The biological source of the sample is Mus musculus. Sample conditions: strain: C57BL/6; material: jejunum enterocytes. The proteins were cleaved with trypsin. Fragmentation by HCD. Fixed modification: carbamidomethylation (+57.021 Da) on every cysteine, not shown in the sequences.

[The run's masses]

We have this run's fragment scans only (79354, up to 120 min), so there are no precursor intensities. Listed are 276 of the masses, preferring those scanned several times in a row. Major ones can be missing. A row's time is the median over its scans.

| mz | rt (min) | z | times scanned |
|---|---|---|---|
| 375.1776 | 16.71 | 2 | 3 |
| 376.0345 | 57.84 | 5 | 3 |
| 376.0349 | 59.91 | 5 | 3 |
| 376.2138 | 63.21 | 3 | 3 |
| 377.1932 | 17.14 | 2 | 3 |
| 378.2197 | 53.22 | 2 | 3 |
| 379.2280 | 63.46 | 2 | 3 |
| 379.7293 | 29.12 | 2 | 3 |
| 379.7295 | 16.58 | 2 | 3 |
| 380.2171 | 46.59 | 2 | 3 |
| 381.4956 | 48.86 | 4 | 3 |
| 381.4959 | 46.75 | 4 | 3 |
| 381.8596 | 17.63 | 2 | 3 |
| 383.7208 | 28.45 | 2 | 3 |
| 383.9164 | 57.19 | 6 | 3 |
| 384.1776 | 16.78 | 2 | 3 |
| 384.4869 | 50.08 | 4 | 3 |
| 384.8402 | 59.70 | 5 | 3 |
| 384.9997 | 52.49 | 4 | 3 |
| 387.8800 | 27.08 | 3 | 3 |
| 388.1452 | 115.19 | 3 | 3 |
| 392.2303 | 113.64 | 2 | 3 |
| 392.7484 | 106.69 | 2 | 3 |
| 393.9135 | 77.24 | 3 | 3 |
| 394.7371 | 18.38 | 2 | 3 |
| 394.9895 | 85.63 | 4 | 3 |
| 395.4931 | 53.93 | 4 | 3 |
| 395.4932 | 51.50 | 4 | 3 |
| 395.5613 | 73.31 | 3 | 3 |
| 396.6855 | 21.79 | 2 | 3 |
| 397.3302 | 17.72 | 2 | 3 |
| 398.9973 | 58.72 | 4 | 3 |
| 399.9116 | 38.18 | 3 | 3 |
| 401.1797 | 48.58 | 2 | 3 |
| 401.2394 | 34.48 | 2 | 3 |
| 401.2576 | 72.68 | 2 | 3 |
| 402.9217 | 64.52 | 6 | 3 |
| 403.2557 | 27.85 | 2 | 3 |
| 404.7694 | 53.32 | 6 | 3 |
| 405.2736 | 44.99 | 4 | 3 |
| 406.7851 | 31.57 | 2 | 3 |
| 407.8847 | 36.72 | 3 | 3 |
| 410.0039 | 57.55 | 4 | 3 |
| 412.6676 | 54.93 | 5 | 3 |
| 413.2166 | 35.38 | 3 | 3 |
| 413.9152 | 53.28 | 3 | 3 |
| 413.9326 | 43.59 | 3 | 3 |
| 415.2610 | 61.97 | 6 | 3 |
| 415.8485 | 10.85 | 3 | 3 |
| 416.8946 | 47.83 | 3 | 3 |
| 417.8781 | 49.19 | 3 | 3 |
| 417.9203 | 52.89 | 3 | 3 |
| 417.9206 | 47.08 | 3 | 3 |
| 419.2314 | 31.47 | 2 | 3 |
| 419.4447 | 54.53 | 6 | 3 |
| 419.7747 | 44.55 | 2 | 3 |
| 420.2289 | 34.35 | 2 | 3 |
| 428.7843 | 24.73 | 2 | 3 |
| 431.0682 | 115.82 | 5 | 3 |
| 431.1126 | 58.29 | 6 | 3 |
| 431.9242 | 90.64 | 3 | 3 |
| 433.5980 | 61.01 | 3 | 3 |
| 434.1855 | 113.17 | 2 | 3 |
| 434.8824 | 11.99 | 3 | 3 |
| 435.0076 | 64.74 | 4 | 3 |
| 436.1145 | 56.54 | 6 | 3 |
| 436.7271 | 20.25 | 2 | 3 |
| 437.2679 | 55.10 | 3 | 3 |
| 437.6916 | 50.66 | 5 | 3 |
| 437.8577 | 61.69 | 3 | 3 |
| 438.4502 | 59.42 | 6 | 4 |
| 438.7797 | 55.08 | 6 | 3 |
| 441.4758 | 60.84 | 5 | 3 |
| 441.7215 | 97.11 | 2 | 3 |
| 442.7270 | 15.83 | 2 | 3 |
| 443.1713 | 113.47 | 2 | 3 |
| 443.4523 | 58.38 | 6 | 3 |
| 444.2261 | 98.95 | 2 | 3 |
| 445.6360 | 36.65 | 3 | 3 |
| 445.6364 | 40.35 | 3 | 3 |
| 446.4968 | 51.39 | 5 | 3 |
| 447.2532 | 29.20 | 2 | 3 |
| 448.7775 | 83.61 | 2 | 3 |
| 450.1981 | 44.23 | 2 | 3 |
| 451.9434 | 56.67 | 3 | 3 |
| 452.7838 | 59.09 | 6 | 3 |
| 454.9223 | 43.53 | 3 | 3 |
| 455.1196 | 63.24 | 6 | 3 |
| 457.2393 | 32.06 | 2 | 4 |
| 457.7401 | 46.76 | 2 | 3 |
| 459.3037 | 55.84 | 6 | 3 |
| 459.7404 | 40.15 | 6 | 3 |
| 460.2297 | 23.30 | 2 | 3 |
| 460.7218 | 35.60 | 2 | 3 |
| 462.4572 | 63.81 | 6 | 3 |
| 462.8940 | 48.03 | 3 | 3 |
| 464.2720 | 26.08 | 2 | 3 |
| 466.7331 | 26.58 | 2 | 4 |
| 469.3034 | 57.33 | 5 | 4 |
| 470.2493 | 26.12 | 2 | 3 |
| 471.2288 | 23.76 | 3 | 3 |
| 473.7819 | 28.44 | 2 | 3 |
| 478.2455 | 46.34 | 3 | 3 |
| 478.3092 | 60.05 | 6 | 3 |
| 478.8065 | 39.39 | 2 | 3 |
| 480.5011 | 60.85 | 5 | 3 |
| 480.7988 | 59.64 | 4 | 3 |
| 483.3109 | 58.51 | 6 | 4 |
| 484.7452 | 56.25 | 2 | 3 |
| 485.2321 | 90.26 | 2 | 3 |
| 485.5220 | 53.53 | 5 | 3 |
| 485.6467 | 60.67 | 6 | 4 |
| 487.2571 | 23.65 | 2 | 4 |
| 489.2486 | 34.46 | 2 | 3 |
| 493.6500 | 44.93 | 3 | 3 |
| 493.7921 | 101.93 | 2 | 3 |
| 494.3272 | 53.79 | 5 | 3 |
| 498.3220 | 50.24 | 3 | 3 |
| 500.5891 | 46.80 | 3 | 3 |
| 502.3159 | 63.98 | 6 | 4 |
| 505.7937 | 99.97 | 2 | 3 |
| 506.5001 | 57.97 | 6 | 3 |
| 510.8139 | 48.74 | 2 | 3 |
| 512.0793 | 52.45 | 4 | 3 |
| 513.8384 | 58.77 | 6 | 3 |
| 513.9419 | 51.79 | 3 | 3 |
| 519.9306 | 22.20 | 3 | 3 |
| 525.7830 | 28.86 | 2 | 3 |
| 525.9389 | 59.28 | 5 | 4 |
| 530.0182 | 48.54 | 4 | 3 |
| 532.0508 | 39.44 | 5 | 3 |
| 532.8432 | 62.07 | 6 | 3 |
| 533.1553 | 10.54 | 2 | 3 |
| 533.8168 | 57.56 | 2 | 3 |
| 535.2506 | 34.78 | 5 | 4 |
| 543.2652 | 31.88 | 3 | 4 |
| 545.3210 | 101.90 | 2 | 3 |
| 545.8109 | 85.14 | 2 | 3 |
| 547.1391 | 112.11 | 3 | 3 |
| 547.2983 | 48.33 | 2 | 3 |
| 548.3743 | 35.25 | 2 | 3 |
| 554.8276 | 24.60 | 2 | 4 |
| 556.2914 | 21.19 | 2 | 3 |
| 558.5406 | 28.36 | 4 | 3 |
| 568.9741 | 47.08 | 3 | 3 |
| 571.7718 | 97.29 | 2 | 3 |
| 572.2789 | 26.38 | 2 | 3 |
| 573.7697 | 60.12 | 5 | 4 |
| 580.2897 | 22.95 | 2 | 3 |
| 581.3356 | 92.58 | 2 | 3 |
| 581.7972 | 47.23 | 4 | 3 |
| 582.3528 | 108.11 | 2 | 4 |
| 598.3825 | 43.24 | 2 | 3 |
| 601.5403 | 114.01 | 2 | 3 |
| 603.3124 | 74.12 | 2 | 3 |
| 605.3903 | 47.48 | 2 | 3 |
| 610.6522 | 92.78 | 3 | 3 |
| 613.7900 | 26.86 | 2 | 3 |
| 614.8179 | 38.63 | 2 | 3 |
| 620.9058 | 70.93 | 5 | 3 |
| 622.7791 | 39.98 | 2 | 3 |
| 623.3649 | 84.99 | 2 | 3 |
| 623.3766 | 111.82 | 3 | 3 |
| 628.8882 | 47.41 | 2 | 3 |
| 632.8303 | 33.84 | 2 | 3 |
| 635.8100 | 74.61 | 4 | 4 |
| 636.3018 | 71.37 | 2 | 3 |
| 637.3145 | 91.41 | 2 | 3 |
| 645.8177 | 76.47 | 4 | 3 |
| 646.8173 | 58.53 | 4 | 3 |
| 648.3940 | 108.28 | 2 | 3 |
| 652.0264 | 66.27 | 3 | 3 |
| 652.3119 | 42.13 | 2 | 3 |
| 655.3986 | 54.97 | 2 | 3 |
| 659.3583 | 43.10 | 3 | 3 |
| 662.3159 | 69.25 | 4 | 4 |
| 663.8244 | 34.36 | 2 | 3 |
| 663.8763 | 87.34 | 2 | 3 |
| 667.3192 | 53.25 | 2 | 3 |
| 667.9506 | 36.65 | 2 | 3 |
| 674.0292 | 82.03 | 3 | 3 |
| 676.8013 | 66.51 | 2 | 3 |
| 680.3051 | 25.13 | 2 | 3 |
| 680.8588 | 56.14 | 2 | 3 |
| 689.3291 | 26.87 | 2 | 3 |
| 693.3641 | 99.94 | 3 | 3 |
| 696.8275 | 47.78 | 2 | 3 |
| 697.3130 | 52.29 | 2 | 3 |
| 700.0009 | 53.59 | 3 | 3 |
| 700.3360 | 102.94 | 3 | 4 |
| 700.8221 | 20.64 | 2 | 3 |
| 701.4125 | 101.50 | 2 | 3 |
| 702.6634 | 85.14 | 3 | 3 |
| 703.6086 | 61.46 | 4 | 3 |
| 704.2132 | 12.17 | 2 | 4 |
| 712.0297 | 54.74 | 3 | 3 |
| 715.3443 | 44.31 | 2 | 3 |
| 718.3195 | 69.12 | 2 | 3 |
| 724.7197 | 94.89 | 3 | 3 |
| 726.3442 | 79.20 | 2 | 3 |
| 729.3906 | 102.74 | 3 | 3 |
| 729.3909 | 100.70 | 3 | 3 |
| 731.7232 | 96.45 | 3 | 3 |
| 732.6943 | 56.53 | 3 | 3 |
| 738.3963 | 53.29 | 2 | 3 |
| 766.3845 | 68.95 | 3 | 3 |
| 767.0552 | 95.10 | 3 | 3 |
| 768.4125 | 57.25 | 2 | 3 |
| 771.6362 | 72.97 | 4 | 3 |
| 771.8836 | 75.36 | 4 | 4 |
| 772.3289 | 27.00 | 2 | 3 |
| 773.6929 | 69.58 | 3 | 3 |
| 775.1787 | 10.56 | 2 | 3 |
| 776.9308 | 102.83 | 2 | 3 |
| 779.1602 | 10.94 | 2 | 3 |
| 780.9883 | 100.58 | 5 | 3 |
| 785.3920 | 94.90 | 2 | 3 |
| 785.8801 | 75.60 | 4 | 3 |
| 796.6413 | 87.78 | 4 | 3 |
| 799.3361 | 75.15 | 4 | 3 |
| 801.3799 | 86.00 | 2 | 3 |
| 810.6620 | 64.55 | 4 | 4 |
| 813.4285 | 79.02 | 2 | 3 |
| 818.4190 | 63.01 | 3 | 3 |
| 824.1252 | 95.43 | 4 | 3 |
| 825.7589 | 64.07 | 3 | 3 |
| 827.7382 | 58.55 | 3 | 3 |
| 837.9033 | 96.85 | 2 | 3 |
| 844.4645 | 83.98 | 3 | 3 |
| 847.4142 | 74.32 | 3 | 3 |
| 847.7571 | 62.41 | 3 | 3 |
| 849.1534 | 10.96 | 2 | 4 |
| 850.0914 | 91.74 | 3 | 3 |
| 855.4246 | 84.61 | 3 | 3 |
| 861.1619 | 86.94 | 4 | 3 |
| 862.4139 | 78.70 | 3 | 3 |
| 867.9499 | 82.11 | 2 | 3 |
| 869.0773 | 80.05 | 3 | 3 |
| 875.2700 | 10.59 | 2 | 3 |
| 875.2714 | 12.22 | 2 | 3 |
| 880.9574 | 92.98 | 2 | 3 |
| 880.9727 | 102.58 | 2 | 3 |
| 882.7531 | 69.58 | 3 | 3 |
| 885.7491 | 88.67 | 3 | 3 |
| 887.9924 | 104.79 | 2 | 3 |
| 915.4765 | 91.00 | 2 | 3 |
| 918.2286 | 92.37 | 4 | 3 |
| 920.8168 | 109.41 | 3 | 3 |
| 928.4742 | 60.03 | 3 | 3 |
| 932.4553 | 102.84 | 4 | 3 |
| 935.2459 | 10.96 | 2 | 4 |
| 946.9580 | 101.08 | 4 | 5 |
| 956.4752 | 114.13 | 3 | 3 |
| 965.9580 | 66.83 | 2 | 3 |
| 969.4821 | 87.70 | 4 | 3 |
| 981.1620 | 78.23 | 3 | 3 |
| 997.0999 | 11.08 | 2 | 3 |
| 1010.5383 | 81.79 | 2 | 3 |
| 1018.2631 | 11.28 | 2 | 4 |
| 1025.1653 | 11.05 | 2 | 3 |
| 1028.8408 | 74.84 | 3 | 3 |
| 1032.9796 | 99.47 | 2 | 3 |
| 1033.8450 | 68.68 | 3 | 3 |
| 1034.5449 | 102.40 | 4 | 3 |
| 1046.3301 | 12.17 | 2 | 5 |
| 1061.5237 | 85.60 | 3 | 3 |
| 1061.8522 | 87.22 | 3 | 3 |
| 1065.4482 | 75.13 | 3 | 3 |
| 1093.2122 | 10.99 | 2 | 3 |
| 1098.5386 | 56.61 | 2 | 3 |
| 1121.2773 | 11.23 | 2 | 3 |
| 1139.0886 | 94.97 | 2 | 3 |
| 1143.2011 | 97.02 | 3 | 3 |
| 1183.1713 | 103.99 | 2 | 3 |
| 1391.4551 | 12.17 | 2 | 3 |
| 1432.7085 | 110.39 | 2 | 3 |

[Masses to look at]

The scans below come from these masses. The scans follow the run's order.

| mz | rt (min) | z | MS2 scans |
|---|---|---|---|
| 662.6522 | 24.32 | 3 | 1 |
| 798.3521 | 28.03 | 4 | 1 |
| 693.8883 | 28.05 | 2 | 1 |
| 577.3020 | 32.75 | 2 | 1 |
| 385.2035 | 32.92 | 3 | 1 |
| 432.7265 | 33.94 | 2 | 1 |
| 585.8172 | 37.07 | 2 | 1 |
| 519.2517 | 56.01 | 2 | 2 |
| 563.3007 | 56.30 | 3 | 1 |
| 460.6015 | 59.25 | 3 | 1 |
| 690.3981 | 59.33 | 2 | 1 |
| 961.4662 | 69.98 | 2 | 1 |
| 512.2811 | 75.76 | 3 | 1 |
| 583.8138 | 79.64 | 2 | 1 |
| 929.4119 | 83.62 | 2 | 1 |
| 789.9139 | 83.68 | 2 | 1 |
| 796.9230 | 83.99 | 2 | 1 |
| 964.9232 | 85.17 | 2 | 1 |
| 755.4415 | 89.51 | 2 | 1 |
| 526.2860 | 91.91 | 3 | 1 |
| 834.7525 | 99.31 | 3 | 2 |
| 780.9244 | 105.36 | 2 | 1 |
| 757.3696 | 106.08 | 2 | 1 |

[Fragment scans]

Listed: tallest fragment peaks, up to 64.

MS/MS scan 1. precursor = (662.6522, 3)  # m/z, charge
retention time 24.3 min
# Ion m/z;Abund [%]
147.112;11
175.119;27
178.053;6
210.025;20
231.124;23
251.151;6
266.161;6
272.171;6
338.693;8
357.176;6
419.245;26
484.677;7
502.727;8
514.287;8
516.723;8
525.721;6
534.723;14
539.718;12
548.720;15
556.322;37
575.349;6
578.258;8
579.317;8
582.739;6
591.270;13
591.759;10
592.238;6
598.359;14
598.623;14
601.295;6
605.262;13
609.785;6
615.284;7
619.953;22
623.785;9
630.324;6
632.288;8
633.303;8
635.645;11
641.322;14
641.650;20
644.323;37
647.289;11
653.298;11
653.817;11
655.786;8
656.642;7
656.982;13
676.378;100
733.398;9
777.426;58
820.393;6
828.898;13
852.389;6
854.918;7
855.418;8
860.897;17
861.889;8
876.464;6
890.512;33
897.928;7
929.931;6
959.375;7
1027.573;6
Annotated peaks: 175.119 (y(1) +R) | 579.317 (y(5)) | 676.378 (y(6) +P) | 338.693 (y(6)++) | 777.426 (y(7) +T) | 890.512 (y(8) +L) | 1027.573 (y(9) +H) | 514.287 (y(9)++) | 860.897 (y(15)++) | 619.953 (y(16)+++ +H) | 266.161 (b(2) +KH) | 959.375 (b(8)) | 548.720 (b(9)++ +H) | 605.262 (b(10)++ +L) | 655.786 (b(11)++ +T) | 828.898 (y(15)-CH4SO++) | 852.389 (y(15)-NH3++) | 539.718 (b(9)-H2O++) | 647.289 (b(11)-NH3++) | 861.889 (b(15)-H2O++) | 641.322 (p-CH4SO+++) | 656.642 (p-H2O+++) | 656.982 (p-NH3+++) | 251.151 (internal HL)
Suggested sequence: KHNNCM[Oxidation]ASHLTPAVYAR
Confidence: probable

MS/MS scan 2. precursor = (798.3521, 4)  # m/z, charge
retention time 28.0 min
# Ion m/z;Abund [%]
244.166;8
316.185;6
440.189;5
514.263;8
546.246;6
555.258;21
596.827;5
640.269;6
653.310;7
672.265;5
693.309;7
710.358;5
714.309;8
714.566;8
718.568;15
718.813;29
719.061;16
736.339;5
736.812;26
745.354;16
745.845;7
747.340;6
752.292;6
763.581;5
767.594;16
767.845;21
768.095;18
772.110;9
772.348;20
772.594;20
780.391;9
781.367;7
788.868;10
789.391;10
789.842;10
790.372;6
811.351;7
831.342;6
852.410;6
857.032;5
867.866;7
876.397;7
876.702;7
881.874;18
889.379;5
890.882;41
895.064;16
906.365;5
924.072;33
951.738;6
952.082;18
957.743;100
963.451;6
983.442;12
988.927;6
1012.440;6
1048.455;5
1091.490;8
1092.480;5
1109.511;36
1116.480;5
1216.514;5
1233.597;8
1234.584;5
Annotated peaks: none
Suggested sequence: not identified

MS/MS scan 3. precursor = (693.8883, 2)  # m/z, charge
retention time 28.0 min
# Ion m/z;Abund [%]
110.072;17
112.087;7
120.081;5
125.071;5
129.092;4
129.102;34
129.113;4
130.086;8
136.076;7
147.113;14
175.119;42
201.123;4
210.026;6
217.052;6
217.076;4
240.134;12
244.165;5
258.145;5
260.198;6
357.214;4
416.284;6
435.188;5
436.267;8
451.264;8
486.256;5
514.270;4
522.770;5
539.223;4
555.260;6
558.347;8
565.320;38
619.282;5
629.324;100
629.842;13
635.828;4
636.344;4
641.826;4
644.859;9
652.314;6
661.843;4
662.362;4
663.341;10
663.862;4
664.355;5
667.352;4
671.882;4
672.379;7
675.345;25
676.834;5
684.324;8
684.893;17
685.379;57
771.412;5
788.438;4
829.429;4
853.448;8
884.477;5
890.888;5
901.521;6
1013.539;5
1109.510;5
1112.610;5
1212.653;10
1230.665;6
Annotated peaks: 175.119 (y(1) +R) | 558.347 (y(4) +INR) | 788.438 (y(6) +TE) | 901.521 (y(7) +L) | 451.264 (y(7)++) | 565.320 (y(9)++ +VE) | 629.842 (y(10)++ +E) | 258.145 (b(2) +KE) | 357.214 (b(3) +V) | 486.256 (b(4) +E) | 829.429 (b(7) +LTE) | 1212.653 (b(10) +INR) | 771.412 (y(6)-NH3) | 1013.539 (y(8)-NH3) | 1112.610 (y(9)-NH3) | 240.134 (b(2)-H2O) | 685.379 (p-NH3++) | 112.087 (Imm-R-NH3) | 129.113 (Imm-R)
Suggested sequence: KEVELTEINRR
Confidence: secure

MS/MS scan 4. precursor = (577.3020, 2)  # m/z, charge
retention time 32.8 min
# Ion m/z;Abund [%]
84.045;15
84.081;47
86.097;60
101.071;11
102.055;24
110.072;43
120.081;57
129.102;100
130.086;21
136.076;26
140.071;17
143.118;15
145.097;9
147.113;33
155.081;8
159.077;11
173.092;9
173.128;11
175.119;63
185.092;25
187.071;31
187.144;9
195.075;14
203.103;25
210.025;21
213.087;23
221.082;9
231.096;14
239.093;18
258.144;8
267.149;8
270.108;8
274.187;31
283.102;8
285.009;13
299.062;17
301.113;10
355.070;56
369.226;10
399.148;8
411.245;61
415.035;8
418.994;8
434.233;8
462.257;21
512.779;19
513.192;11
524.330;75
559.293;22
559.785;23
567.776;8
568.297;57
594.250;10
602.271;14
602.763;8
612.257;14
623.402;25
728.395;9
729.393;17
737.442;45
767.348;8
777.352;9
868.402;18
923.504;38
Annotated peaks: 175.119 (y(1) +R) | 274.187 (y(2) +V) | 411.245 (y(3) +H) | 524.330 (y(4) +L) | 623.402 (y(5) +V) | 737.442 (y(6) +N) | 369.226 (y(6)++) | 923.504 (y(8) +GE) | 462.257 (y(8)++) | 512.779 (y(9)++ +T) | 231.096 (b(2) +ET) | 213.087 (b(2)-H2O) | 270.108 (b(3)-H2O) | 399.148 (b(4)-H2O) | 513.192 (b(5)-H2O) | 612.257 (b(6)-H2O) | 102.055 (a(1)) | 203.103 (a(2)) | 568.297 (p-H2O++) | 159.077 (internal TG) | 187.071 (internal GE) | 283.102 (internal GEN-H2O) | 301.113 (internal GEN) | 84.045 (Imm-E-H2O) | 86.097 (Imm-L/I) | 110.072 (Imm-H)
Suggested sequence: ETGENVLHVR
Confidence: secure

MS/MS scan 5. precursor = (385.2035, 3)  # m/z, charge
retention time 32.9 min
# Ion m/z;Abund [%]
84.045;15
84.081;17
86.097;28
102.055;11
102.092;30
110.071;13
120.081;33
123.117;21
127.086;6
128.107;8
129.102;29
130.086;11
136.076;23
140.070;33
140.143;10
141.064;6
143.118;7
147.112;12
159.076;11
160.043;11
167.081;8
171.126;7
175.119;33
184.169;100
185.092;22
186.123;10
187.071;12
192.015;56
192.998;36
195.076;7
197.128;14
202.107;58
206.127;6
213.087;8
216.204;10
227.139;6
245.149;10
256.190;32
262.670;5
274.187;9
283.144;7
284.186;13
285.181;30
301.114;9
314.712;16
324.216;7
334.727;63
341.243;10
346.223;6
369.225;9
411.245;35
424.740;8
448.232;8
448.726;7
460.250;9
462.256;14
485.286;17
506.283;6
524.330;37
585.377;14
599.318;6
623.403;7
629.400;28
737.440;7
Same neutral mass as scan 4, in a different charge state and at about the same time. The peaks in common include scan 4's y(1), y(2), y(3), y(4), y(5), y(6), y(6)++ and y(8)++.
Annotated peaks: 175.119 (y(1) +R) | 274.187 (y(2) +V) | 411.245 (y(3) +H) | 206.127 (y(3)++) | 524.330 (y(4) +L) | 262.670 (y(4)++) | 623.403 (y(5) +V) | 737.440 (y(6) +N) | 369.225 (y(6)++) | 462.256 (y(8)++ +GE) | 424.740 (y(7)-H2O++) | 213.087 (b(2)-H2O) | 102.055 (a(1)) | 84.045 (Imm-E-H2O) | 86.097 (Imm-L/I) | 110.071 (Imm-H)
Suggested sequence: ETGENVLHVR
Confidence: secure

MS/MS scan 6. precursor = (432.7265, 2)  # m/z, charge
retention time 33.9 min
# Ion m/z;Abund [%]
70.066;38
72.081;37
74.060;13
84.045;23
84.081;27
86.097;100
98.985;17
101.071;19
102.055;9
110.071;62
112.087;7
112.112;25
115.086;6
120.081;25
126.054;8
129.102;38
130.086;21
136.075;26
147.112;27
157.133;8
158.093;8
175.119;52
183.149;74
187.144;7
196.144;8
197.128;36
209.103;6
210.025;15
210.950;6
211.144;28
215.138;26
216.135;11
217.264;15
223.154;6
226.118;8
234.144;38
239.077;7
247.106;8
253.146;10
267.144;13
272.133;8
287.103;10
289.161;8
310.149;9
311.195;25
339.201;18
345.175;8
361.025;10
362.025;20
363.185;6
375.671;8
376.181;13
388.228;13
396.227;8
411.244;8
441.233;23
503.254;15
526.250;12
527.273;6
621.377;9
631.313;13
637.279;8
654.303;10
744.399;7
Annotated peaks: 147.112 (y(1) +K) | 234.144 (y(2) +S) | 363.185 (y(3) +E) | 526.250 (y(4) +Y) | 654.303 (y(5) +Q) | 211.144 (b(2) +[Delta:H(2)C(2)]-LA) | 339.201 (b(3) +Q) | 631.313 (b(5) +YE) | 129.102 (y(1)-H2O) | 130.086 (y(1)-NH3) | 216.135 (y(2)-H2O) | 345.175 (y(3)-H2O) | 637.279 (y(5)-NH3) | 112.112 (a(1)) | 183.149 (a(2)) | 84.045 (Imm-E-H2O) | 84.081 (Imm-K-NH3) | 86.097 (Imm-L/I) | 101.071 (Imm-Q) | 102.055 (Imm-E) | 136.075 (Imm-Y)
Suggested sequence: [Delta:H(2)C(2)]-LAQYESK
Confidence: probable

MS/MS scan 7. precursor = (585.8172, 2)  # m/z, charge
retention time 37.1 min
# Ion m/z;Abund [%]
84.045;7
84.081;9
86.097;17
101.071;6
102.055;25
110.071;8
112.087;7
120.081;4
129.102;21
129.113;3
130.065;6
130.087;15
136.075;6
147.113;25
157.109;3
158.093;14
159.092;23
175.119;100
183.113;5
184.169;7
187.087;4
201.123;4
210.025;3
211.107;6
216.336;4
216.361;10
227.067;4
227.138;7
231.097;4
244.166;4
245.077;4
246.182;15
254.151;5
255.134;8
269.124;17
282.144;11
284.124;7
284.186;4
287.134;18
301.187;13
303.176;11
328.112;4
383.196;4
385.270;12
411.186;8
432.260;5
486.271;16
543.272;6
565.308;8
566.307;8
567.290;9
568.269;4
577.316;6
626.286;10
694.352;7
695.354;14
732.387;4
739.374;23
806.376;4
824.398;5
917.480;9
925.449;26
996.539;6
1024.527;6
Annotated peaks: 147.113 (y(1) +K) | 246.182 (y(2) +V) | 432.260 (y(3) +W) | 917.480 (y(7)) | 626.286 (b(5)) | 739.374 (b(6) +L) | 925.449 (b(7) +W) | 1024.527 (b(8) +V) | 129.102 (y(1)-H2O) | 130.087 (y(1)-NH3) | 129.113 (a(1)) | 84.045 (Imm-E-H2O) | 84.081 (Imm-K-NH3) | 86.097 (Imm-L/I) | 102.055 (Imm-E) | 112.087 (Imm-R-NH3) | 159.092 (Imm-W)
Suggested sequence: RPENELWVK
Confidence: secure

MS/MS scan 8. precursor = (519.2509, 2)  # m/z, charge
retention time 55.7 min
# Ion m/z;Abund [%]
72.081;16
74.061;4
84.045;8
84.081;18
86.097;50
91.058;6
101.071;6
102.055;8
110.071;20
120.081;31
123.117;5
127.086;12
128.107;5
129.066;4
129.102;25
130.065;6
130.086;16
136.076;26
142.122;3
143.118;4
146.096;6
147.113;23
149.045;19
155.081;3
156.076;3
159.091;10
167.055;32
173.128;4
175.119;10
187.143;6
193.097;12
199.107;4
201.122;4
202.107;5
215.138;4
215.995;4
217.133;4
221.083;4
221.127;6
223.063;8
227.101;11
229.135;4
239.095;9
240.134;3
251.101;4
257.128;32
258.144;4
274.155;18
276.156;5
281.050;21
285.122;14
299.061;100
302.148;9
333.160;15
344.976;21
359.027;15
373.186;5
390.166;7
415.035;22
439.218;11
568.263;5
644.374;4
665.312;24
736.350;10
Annotated peaks: 147.113 (y(1) +K) | 276.156 (y(2) +E) | 439.218 (y(3) +Y) | 568.263 (y(4) +E) | 665.312 (y(5) +P) | 333.160 (y(5)++) | 736.350 (y(6) +A) | 155.081 (b(1) +[Delta:H(2)C(2)]-Q) | 302.148 (b(2) +F) | 373.186 (b(3) +A) | 129.102 (y(1)-H2O) | 130.086 (y(1)-NH3) | 258.144 (y(2)-H2O) | 285.122 (b(2)-NH3) | 127.086 (a(1)) | 274.155 (a(2)) | 390.166 (internal PEY) | 84.045 (Imm-E-H2O) | 84.081 (Imm-K-NH3) | 101.071 (Imm-Q) | 102.055 (Imm-E) | 120.081 (Imm-F) | 136.076 (Imm-Y)
Suggested sequence: [Delta:H(2)C(2)]-QFAPEYEK
Confidence: probable

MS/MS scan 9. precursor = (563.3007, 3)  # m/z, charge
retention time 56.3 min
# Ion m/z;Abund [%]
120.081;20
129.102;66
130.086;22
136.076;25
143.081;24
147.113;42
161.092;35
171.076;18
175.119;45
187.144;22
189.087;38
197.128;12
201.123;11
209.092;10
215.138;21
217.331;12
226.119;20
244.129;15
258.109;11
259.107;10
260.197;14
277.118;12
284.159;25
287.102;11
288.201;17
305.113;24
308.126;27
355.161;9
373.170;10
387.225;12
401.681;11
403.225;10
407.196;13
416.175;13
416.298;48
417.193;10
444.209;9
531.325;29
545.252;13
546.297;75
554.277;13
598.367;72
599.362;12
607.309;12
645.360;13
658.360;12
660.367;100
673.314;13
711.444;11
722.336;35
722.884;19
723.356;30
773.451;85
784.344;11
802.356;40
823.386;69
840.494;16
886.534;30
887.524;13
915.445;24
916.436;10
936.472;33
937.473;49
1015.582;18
Annotated peaks: 147.113 (y(1) +K) | 416.298 (y(3) +LR) | 531.325 (y(4) +D) | 660.367 (y(5) +E) | 773.451 (y(6) +I) | 387.225 (y(6)++) | 886.534 (y(7) +L) | 1015.582 (y(8) +E) | 658.360 (y(11)++ +ATQ) | 722.884 (y(12)++ +E) | 244.129 (b(2) +DK) | 373.170 (b(3) +E) | 444.209 (b(4) +A) | 545.252 (b(5) +T) | 673.314 (b(6) +Q) | 802.356 (b(7) +E) | 401.681 (b(7)++) | 915.445 (b(8) +L) | 129.102 (y(1)-H2O) | 130.086 (y(1)-NH3) | 226.119 (b(2)-H2O) | 355.161 (b(3)-H2O) | 784.344 (b(7)-H2O)
Suggested sequence: DKEATQELIEDLRK
Confidence: secure

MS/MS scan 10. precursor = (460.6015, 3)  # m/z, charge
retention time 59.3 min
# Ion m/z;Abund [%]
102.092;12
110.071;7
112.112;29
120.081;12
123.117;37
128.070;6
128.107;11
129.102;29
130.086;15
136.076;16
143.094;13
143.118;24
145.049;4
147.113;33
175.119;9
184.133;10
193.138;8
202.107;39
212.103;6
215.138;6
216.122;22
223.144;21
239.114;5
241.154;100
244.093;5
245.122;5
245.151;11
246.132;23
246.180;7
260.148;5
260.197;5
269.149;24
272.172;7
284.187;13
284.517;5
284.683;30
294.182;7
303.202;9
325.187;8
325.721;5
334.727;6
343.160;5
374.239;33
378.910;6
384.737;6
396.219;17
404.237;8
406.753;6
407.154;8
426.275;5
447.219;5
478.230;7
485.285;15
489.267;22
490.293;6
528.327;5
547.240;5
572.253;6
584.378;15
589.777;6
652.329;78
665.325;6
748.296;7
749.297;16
Annotated peaks: 147.113 (y(1) +K) | 260.197 (y(2) +L) | 584.378 (y(5) +PNI) | 129.102 (y(1)-H2O) | 130.086 (y(1)-NH3) | 665.325 (b(6)-H2O) | 215.138 (a(2)) | 110.071 (Imm-H)
Suggested sequence: LETHTTLPNILK
Confidence: probable

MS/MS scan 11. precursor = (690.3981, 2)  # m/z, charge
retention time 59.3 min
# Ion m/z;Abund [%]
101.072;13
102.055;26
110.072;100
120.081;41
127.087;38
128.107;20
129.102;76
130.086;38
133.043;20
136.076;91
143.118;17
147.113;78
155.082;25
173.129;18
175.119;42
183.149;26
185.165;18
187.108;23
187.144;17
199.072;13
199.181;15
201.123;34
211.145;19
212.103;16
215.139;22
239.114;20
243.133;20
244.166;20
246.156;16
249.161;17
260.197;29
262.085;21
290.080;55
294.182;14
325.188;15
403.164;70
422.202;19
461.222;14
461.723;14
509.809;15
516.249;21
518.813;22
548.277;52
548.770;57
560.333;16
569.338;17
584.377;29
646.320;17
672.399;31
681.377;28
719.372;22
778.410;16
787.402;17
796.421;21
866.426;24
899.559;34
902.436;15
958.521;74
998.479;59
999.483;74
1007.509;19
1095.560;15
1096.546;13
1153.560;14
The same neutral mass as scan 10, at another charge and at about the same time. Recurring here: that scan's y(1), y(2) and y(5).
Annotated peaks: 147.113 (y(1) +K) | 260.197 (y(2) +L) | 584.377 (y(5) +PNI) | 899.559 (y(8) +TTL) | 518.813 (y(9)++ +H) | 569.338 (y(10)++ +T) | 243.133 (b(2) +LE) | 796.421 (b(7)) | 1007.509 (b(9) +PN) | 129.102 (y(1)-H2O) | 130.086 (y(1)-NH3) | 509.809 (y(9)-H2O++) | 560.333 (y(10)-H2O++) | 778.410 (b(7)-H2O) | 215.139 (a(2)) | 325.188 (internal LPN) | 102.055 (Imm-E) | 110.072 (Imm-H)
Suggested sequence: LETHTTLPNILK
Confidence: secure

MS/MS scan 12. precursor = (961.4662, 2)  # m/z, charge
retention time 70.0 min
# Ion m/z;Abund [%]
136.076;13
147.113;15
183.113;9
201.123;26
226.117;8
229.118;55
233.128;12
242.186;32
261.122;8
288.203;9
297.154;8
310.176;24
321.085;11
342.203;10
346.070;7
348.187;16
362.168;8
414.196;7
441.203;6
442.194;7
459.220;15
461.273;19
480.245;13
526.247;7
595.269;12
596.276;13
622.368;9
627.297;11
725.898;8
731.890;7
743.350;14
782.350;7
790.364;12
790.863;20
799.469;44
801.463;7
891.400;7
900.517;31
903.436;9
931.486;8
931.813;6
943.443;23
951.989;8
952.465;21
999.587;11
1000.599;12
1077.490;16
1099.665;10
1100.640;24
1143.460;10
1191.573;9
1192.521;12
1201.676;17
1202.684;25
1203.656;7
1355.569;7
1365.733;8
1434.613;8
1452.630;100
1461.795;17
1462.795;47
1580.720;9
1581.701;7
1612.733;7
Annotated peaks: 147.113 (y(1) +K) | 310.176 (y(2) +Y) | 526.247 (y(4) +TD) | 627.297 (y(5) +T) | 790.364 (y(6) +Y) | 891.400 (y(7) +T) | 1077.490 (y(8) +W) | 1192.521 (y(9) +D) | 1355.569 (y(10) +Y) | 1452.630 (y(11) +P) | 1580.720 (y(12) +K) | 790.863 (y(12)++) | 229.118 (b(2) +EV) | 342.203 (b(3) +I) | 1612.733 (b(13)) | 1434.613 (y(11)-H2O) | 782.350 (y(12)-NH3++) | 201.123 (a(2)) | 952.465 (p-H2O++) | 136.076 (Imm-Y)
Suggested sequence: EVIKPYDWTYTTDYK
Confidence: secure
Further peaks fit a co-eluting peptide: LSGSNPYTTVTPQIINSK (2+), giving 348.187 (y(3)) | 459.220 (b(5)) | 461.273 (y(4)) | 799.469 (y(7)) | 900.517 (y(8)) | 999.587 (y(9)) | 1201.676 (y(11)) | 1461.795 (y(13))

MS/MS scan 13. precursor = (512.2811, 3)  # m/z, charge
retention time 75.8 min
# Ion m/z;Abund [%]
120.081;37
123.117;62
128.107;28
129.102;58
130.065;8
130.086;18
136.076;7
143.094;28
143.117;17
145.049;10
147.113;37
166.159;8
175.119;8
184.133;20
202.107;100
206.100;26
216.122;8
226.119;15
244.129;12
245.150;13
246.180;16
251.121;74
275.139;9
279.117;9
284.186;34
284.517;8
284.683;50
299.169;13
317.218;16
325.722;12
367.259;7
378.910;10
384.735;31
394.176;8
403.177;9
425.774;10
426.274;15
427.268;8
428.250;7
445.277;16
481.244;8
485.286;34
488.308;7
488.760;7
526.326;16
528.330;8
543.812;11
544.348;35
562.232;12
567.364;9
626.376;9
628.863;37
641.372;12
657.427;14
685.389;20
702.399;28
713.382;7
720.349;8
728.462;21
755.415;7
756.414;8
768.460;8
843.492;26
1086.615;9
Annotated peaks: 147.113 (y(1) +K) | 246.180 (y(2) +V) | 317.218 (y(3) +A) | 445.277 (y(4) +Q) | 544.348 (y(5) +V) | 657.427 (y(6) +I) | 728.462 (y(7) +A) | 843.492 (y(8) +D) | 1086.615 (y(10) +DK) | 543.812 (y(10)++) | 628.863 (y(12)++ +GI) | 702.399 (y(13)++ +F) | 279.117 (b(2) +MF) | 129.102 (y(1)-H2O) | 130.086 (y(1)-NH3) | 427.268 (y(4)-H2O) | 428.250 (y(4)-NH3) | 251.121 (a(2)) | 299.169 (internal VQA) | 120.081 (Imm-F)
Suggested sequence: MFGIDKDAIVQAVK
Confidence: secure

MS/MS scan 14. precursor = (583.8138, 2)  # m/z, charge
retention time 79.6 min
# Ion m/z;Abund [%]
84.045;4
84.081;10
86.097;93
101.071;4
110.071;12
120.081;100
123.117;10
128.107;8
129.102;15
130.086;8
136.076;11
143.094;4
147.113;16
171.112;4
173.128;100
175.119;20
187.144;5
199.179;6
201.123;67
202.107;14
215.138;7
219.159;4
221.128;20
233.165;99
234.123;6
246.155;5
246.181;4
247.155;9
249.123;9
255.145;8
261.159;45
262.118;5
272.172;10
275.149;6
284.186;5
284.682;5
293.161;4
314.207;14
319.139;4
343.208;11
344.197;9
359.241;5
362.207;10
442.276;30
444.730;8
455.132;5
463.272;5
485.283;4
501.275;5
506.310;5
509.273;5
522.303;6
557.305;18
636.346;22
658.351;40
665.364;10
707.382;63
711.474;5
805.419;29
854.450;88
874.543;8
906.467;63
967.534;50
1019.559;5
Annotated peaks: 175.119 (y(1) +R) | 272.172 (y(2) +P) | 343.208 (y(3) +A) | 442.276 (y(4) +V) | 557.305 (y(5) +D) | 658.351 (y(6) +T) | 805.419 (y(7) +F) | 906.467 (y(8) +T) | 1019.559 (y(9) +L) | 261.159 (b(2) +FL) | 362.207 (b(3) +T) | 509.273 (b(4) +F) | 255.145 (y(2)-NH3) | 444.730 (y(8)-H2O++) | 501.275 (y(9)-H2O++) | 344.197 (b(3)-H2O) | 233.165 (a(2)) | 171.112 (internal VA) | 187.144 (internal LT-CO) | 215.138 (internal LT) | 221.128 (internal TF-CO) | 249.123 (internal TF) | 86.097 (Imm-L/I) | 120.081 (Imm-F)
Suggested sequence: FLTFTDVAPR
Confidence: secure
Further peaks fit a co-eluting peptide: SIIFANYIAR (2+), giving 201.123 (b(2)) | 246.155 (y(2)) | 314.207 (b(3)) | 359.241 (y(3)) | 522.303 (y(4)) | 636.346 (y(5)) | 707.382 (y(6)) | 854.450 (y(7)) | 967.534 (y(8))

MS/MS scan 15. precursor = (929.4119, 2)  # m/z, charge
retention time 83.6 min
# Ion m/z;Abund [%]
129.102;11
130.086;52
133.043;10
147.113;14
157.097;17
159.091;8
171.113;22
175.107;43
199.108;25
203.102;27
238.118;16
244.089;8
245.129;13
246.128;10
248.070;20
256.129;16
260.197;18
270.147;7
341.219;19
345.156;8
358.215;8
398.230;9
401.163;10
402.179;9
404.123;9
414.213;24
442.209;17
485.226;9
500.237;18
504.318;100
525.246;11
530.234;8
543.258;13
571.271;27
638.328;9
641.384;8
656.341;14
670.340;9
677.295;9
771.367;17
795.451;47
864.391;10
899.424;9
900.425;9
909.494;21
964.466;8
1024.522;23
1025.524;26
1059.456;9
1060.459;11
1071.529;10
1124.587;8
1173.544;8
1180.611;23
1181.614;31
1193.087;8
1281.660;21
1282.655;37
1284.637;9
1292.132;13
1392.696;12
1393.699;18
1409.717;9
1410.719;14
Annotated peaks: 147.113 (y(1) +K) | 341.219 (y(3) +PP) | 864.391 (y(7)) | 248.070 (b(2) +SC) | 129.102 (y(1)-H2O) | 130.086 (y(1)-NH3) | 1060.459 (y(9)-H2O) | 133.043 (Imm-C(cam))
Suggested sequence: SCLTNGFDVFECSPPK
Confidence: probable
Further peaks fit a co-eluting peptide: TTPTGWTLDQCIQTGVDNPGHPFIK (3+), giving 203.102 (b(2)) | 260.197 (y(2)) | 504.318 (y(4)) | 795.451 (y(7)) | 909.494 (y(8)) | 1024.522 (y(9)) | 1180.611 (y(11)) | 1281.660 (y(12)) | 1409.717 (y(13))

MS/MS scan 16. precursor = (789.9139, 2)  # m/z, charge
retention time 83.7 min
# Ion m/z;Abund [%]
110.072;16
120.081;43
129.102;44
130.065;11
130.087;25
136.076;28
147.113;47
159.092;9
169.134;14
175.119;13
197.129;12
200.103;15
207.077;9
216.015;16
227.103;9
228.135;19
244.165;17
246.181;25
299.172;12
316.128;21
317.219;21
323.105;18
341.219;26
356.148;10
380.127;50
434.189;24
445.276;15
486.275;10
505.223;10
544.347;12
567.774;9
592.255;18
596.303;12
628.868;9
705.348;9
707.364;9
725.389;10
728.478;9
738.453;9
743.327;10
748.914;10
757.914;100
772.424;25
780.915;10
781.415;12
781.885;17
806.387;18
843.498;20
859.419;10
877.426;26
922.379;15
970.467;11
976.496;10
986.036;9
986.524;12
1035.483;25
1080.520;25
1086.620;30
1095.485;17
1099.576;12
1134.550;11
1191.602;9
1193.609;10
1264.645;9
Against scan 13, the neutral mass is about 43.99 Da heavier. The peaks in common include scan 13's y(2), y(3), y(4), y(5), y(7), y(8), y(10) and y(12)++. Shifted by that mass: that scan's b(2) to 323.105.
Annotated peaks: 147.113 (y(1) +K) | 246.181 (y(2) +V) | 317.219 (y(3) +A) | 445.276 (y(4) +Q) | 544.347 (y(5) +V) | 728.478 (y(7) +AI) | 843.498 (y(8) +D) | 1086.620 (y(10) +DK) | 628.868 (y(12)++ +GI) | 323.105 (b(2) +[Formyl]-M[Oxidation]F) | 380.127 (b(3) +G) | 1035.483 (b(9)) | 1134.550 (b(10) +V) | 567.774 (b(10)++) | 129.102 (y(1)-H2O) | 130.087 (y(1)-NH3) | 316.128 (b(3)-CH4SO) | 757.914 (p-CH4SO++) | 780.915 (p-H2O++) | 299.172 (internal VQA) | 341.219 (internal IVQ) | 120.081 (Imm-F) | 781.415 (p-H2O++ isotope)
Suggested sequence: [Formyl]-M[Oxidation]FGIDKDAIVQAVK
Confidence: probable

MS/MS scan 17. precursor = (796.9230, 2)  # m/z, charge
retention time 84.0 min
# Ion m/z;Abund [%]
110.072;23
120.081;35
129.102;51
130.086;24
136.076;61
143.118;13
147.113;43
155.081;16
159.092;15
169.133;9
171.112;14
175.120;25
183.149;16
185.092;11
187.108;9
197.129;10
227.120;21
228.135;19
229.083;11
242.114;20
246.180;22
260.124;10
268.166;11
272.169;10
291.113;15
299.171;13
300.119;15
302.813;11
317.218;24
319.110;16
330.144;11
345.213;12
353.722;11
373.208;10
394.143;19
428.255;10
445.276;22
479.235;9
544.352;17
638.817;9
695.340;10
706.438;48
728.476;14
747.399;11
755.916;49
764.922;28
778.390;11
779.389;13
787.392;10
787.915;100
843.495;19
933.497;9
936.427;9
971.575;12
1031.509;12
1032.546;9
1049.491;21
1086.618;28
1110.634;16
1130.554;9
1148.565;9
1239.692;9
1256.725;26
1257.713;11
Relative to scan 16, this peptide measures about 14.02 Da heavier. Shared peaks include scan 16's y(1), y(2), y(3), y(4), y(5), y(7), y(8) and y(10). Moved by the same mass: scan 16's b(3) to 394.143, b(9) to 1049.491, b(10) to 1148.565.
Annotated peaks: 147.113 (y(1) +K) | 246.180 (y(2) +V) | 317.218 (y(3) +A) | 445.276 (y(4) +Q) | 544.352 (y(5) +V) | 728.476 (y(7) +AI) | 843.495 (y(8) +D) | 971.575 (y(9) +K) | 1086.618 (y(10) +D) | 1256.725 (y(12) +GI) | 394.143 (b(3) +[Acetyl]-M[Oxidation]FG) | 936.427 (b(8)) | 1049.491 (b(9) +I) | 1148.565 (b(10) +V) | 638.817 (b(11)++ +Q) | 129.102 (y(1)-H2O) | 130.086 (y(1)-NH3) | 428.255 (y(4)-NH3) | 1239.692 (y(12)-NH3) | 319.110 (b(2)-H2O) | 330.144 (b(3)-CH4SO) | 1130.554 (b(10)-H2O) | 764.922 (p-CH4SO++) | 787.915 (p-H2O++) | 143.118 (internal GI-CO) | 171.112 (internal GI) | 228.135 (internal VQ) | 299.171 (internal VQA) | 120.081 (Imm-F)
Suggested sequence: [Acetyl]-M[Oxidation]FGIDKDAIVQAVK
Confidence: favoured

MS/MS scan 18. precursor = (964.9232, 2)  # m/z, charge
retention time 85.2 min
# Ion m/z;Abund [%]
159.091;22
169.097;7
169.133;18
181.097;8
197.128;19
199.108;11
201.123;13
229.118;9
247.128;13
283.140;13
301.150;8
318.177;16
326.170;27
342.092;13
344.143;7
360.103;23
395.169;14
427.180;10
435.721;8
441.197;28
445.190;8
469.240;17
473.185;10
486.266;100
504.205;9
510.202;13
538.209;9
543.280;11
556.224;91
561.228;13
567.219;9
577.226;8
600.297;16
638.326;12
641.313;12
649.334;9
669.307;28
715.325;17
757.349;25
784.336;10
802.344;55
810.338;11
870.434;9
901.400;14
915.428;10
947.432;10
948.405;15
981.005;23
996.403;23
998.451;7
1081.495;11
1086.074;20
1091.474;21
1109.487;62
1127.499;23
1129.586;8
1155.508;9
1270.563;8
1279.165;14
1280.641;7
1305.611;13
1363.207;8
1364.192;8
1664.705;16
Annotated peaks: 247.128 (y(2) +ID) | 802.344 (y(7)) | 915.428 (y(8) +L) | 1127.499 (b(10)) | 229.118 (y(2)-H2O) | 344.143 (y(3)-H2O) | 395.169 (b(3)-H2O) | 510.202 (b(4)-H2O) | 567.219 (b(5)-H2O) | 810.338 (b(7)-H2O) | 996.403 (b(9)-H2O) | 1109.487 (b(10)-H2O) | 1305.611 (b(12)-H2O) | 1664.705 (b(15)-H2O) | 199.108 (a(2)) | 301.150 (internal DGK) | 326.170 (internal PVE) | 342.092 (internal EDD-H2O) | 360.103 (internal EDD) | 441.197 (internal PVED) | 473.185 (internal EDDI) | 556.224 (internal PVEDD) | 669.307 (internal PVEDDI) | 159.091 (Imm-W)
Suggested sequence: EPWDGKDGELPVEDDID
Confidence: probable

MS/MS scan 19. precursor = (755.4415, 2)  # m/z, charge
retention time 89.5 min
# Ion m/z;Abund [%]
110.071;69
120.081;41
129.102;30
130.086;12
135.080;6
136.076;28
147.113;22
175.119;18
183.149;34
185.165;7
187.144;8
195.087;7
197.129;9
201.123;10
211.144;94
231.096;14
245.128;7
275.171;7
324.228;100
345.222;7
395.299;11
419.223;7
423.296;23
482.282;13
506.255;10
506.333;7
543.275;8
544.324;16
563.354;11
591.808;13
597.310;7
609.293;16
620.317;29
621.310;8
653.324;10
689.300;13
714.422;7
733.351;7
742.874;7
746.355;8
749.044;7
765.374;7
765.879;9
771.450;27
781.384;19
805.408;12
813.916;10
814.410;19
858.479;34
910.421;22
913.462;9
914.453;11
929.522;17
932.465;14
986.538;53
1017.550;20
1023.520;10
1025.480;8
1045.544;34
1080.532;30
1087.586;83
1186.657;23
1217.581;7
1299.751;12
Annotated peaks: 175.119 (y(1) +R) | 345.222 (y(3) +VA) | 544.324 (y(6) +GAA) | 714.422 (y(8) +GI) | 771.450 (y(9) +G) | 858.479 (y(10) +S) | 929.522 (y(11) +A) | 986.538 (y(12) +G) | 1087.586 (y(13) +T) | 1186.657 (y(14) +V) | 1299.751 (y(15) +L) | 211.144 (b(2) +[Delta:H(2)C(2)]-LA) | 324.228 (b(3) +L) | 423.296 (b(4) +V) | 506.333 (b(5)-H2O) | 563.354 (b(6)-H2O) | 183.149 (a(2)) | 395.299 (a(4)) | 201.123 (internal VT)
Suggested sequence: [Delta:H(2)C(2)]-LALVTGASGGIGAAVAR
Confidence: probable

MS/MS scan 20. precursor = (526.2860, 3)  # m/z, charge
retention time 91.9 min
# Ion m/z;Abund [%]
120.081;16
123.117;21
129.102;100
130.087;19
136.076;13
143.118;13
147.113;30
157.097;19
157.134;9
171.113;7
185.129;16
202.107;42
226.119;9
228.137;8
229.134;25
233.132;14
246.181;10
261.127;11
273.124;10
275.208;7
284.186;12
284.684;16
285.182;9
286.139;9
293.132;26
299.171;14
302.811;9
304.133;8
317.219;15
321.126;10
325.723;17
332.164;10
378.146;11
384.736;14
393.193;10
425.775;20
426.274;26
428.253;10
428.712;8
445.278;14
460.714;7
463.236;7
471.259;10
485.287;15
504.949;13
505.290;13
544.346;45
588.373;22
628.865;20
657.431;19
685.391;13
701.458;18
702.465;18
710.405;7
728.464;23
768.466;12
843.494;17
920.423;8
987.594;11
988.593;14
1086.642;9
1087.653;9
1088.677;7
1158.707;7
Relative to scan 16, the neutral mass is about 1.98 Da lighter. The peaks in common include scan 16's y(1), y(2), y(3), y(4), y(5), y(7), y(8) and y(12)++. Moved by the same mass: that scan's b(2) to 321.126, b(3) to 378.146.
Annotated peaks: 147.113 (y(1) +K) | 246.181 (y(2) +V) | 317.219 (y(3) +A) | 445.278 (y(4) +Q) | 544.346 (y(5) +V) | 657.431 (y(6) +I) | 728.464 (y(7) +A) | 843.494 (y(8) +D) | 628.865 (y(12)++) | 321.126 (b(2) +[Delta:H(2)C(2)]-M[Oxidation]F) | 378.146 (b(3) +G) | 920.423 (b(8)) | 460.714 (b(8)++) | 129.102 (y(1)-H2O) | 130.087 (y(1)-NH3) | 428.253 (y(4)-NH3) | 293.132 (a(2)) | 504.949 (p-CH4SO+++) | 286.139 (internal GID) | 299.171 (internal VQA) | 120.081 (Imm-F)
Suggested sequence: [Delta:H(2)C(2)]-M[Oxidation]FGIDKDAIVQAVK
Confidence: probable

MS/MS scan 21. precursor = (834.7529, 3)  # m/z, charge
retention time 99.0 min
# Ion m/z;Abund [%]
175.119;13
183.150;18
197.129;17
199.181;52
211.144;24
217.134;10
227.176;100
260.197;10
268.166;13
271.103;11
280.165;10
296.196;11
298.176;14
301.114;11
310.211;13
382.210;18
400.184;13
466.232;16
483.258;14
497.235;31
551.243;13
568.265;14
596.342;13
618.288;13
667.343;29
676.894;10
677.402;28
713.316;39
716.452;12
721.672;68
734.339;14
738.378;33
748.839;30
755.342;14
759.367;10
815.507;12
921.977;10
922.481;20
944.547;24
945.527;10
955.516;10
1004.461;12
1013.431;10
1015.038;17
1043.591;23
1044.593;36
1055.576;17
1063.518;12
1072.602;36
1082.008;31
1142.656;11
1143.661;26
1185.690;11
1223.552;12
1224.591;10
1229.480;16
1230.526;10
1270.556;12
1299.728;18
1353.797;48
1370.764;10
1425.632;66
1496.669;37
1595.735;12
Annotated peaks: 271.103 (y(2) +DH) | 618.288 (y(5) +ALY) | 755.342 (y(6) +H) | 1013.431 (y(8) +EE) | 1425.632 (y(12)) | 713.316 (y(12)++) | 1496.669 (y(13) +A) | 748.839 (y(13)++) | 1595.735 (y(14) +V) | 1082.008 (y(20)++) | 721.672 (y(20)+++) | 759.367 (y(21)+++ +I) | 227.176 (b(2) +IL) | 199.181 (a(2)) | 268.166 (internal IPG) | 280.165 (internal PVT-H2O) | 298.176 (internal PVT) | 301.114 (internal NDA) | 382.210 (internal PGIN) | 400.184 (internal GIND) | 497.235 (internal PGIND)
Suggested sequence: ILIPGINDAVAPVTDEEHALYDH
Confidence: probable

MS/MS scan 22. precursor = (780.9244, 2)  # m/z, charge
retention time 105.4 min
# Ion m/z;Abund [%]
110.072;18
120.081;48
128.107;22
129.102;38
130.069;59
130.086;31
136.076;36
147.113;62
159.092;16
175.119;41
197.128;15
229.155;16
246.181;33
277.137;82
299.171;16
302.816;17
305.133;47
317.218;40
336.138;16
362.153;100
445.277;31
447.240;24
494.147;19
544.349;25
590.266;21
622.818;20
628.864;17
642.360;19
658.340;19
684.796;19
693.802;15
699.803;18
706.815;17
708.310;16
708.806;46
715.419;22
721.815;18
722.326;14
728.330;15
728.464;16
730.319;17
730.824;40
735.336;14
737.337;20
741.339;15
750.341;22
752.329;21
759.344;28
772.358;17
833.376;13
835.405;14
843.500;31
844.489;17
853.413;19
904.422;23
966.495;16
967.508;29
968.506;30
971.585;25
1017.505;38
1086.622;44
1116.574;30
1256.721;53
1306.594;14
Compared with scan 20, the neutral mass is about 16.00 Da lighter. The peaks in common include scan 20's y(1), y(2), y(3), y(4), y(5), y(7), y(8) and y(12)++. Shifted by that mass: scan 20's b(2) to 305.133, b(3) to 362.153, b(8) to 904.422.
Annotated peaks: 147.113 (y(1) +K) | 246.181 (y(2) +V) | 317.218 (y(3) +A) | 445.277 (y(4) +Q) | 544.349 (y(5) +V) | 728.464 (y(7) +AI) | 843.500 (y(8) +D) | 971.585 (y(9) +K) | 1086.622 (y(10) +D) | 1256.721 (y(12) +GI) | 628.864 (y(12)++) | 305.133 (b(2) +[Delta:H(2)C(2)]-MF) | 362.153 (b(3) +G) | 590.266 (b(5) +ID) | 833.376 (b(7) +KD) | 904.422 (b(8) +A) | 1017.505 (b(9) +I) | 1116.574 (b(10) +V) | 622.818 (b(11)++ +Q) | 658.340 (b(12)++ +A) | 129.102 (y(1)-H2O) | 130.086 (y(1)-NH3) | 229.155 (y(2)-NH3) | 130.069 (a(1)) | 277.137 (a(2)) | 299.171 (internal VQA) | 120.081 (Imm-F)
Suggested sequence: [Delta:H(2)C(2)]-MFGIDKDAIVQAVK
Confidence: favoured

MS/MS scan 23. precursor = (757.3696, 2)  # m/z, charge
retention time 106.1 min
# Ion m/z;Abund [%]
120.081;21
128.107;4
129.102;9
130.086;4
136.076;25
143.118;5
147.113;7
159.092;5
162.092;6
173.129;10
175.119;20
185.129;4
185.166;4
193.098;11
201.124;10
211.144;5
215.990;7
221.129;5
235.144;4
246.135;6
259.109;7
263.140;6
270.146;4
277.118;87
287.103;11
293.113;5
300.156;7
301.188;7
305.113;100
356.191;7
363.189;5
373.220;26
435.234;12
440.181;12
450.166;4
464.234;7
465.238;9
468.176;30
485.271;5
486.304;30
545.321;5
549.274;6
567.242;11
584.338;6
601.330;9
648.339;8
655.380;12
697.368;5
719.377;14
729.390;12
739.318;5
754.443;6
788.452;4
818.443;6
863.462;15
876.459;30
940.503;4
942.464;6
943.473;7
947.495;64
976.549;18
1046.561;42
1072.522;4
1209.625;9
Annotated peaks: 175.119 (y(1) +R) | 373.220 (y(3) +PT) | 486.304 (y(4) +L) | 601.330 (y(5) +D) | 729.390 (y(6) +Q) | 876.459 (y(7) +F) | 947.495 (y(8) +A) | 1046.561 (y(9) +V) | 1209.625 (y(10) +Y) | 305.113 (b(2) +[Acetyl]-DF) | 468.176 (b(3) +Y) | 567.242 (b(4) +V) | 356.191 (y(3)-NH3) | 287.103 (b(2)-H2O) | 450.166 (b(3)-H2O) | 277.118 (a(2)) | 440.181 (a(3)) | 211.144 (internal LP) | 235.144 (internal YV-CO) | 263.140 (internal YV) | 120.081 (Imm-F) | 136.076 (Imm-Y)
Suggested sequence: [Acetyl]-DFYVAFQDLPTR
Confidence: favoured

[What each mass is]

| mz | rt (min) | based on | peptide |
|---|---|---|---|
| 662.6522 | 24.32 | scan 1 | KHNNCM[Oxidation]ASHLTPAVYAR |
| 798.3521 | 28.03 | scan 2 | not assigned |
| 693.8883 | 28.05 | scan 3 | KEVELTEINRR |
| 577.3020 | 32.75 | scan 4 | ETGENVLHVR |
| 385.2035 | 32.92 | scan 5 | ETGENVLHVR |
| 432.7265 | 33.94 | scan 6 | [Delta:H(2)C(2)]-LAQYESK |
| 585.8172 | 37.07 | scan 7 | RPENELWVK |
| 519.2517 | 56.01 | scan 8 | [Delta:H(2)C(2)]-QFAPEYEK |
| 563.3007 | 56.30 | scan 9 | DKEATQELIEDLRK |
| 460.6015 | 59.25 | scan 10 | LETHTTLPNILK |
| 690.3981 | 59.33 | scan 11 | LETHTTLPNILK |
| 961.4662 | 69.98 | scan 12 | EVIKPYDWTYTTDYK |
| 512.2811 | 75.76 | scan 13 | MFGIDKDAIVQAVK |
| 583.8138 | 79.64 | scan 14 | FLTFTDVAPR |
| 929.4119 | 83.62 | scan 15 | SCLTNGFDVFECSPPK |
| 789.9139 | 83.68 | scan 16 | [Formyl]-M[Oxidation]FGIDKDAIVQAVK |
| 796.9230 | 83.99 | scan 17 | [Acetyl]-M[Oxidation]FGIDKDAIVQAVK (uncertain) |
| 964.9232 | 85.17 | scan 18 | EPWDGKDGELPVEDDID |
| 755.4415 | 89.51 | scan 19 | [Delta:H(2)C(2)]-LALVTGASGGIGAAVAR |
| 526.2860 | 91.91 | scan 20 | [Delta:H(2)C(2)]-M[Oxidation]FGIDKDAIVQAVK |
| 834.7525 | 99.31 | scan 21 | ILIPGINDAVAPVTDEEHALYDH |
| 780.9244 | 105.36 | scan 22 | [Delta:H(2)C(2)]-MFGIDKDAIVQAVK (uncertain) |
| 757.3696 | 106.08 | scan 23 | [Acetyl]-DFYVAFQDLPTR (uncertain) |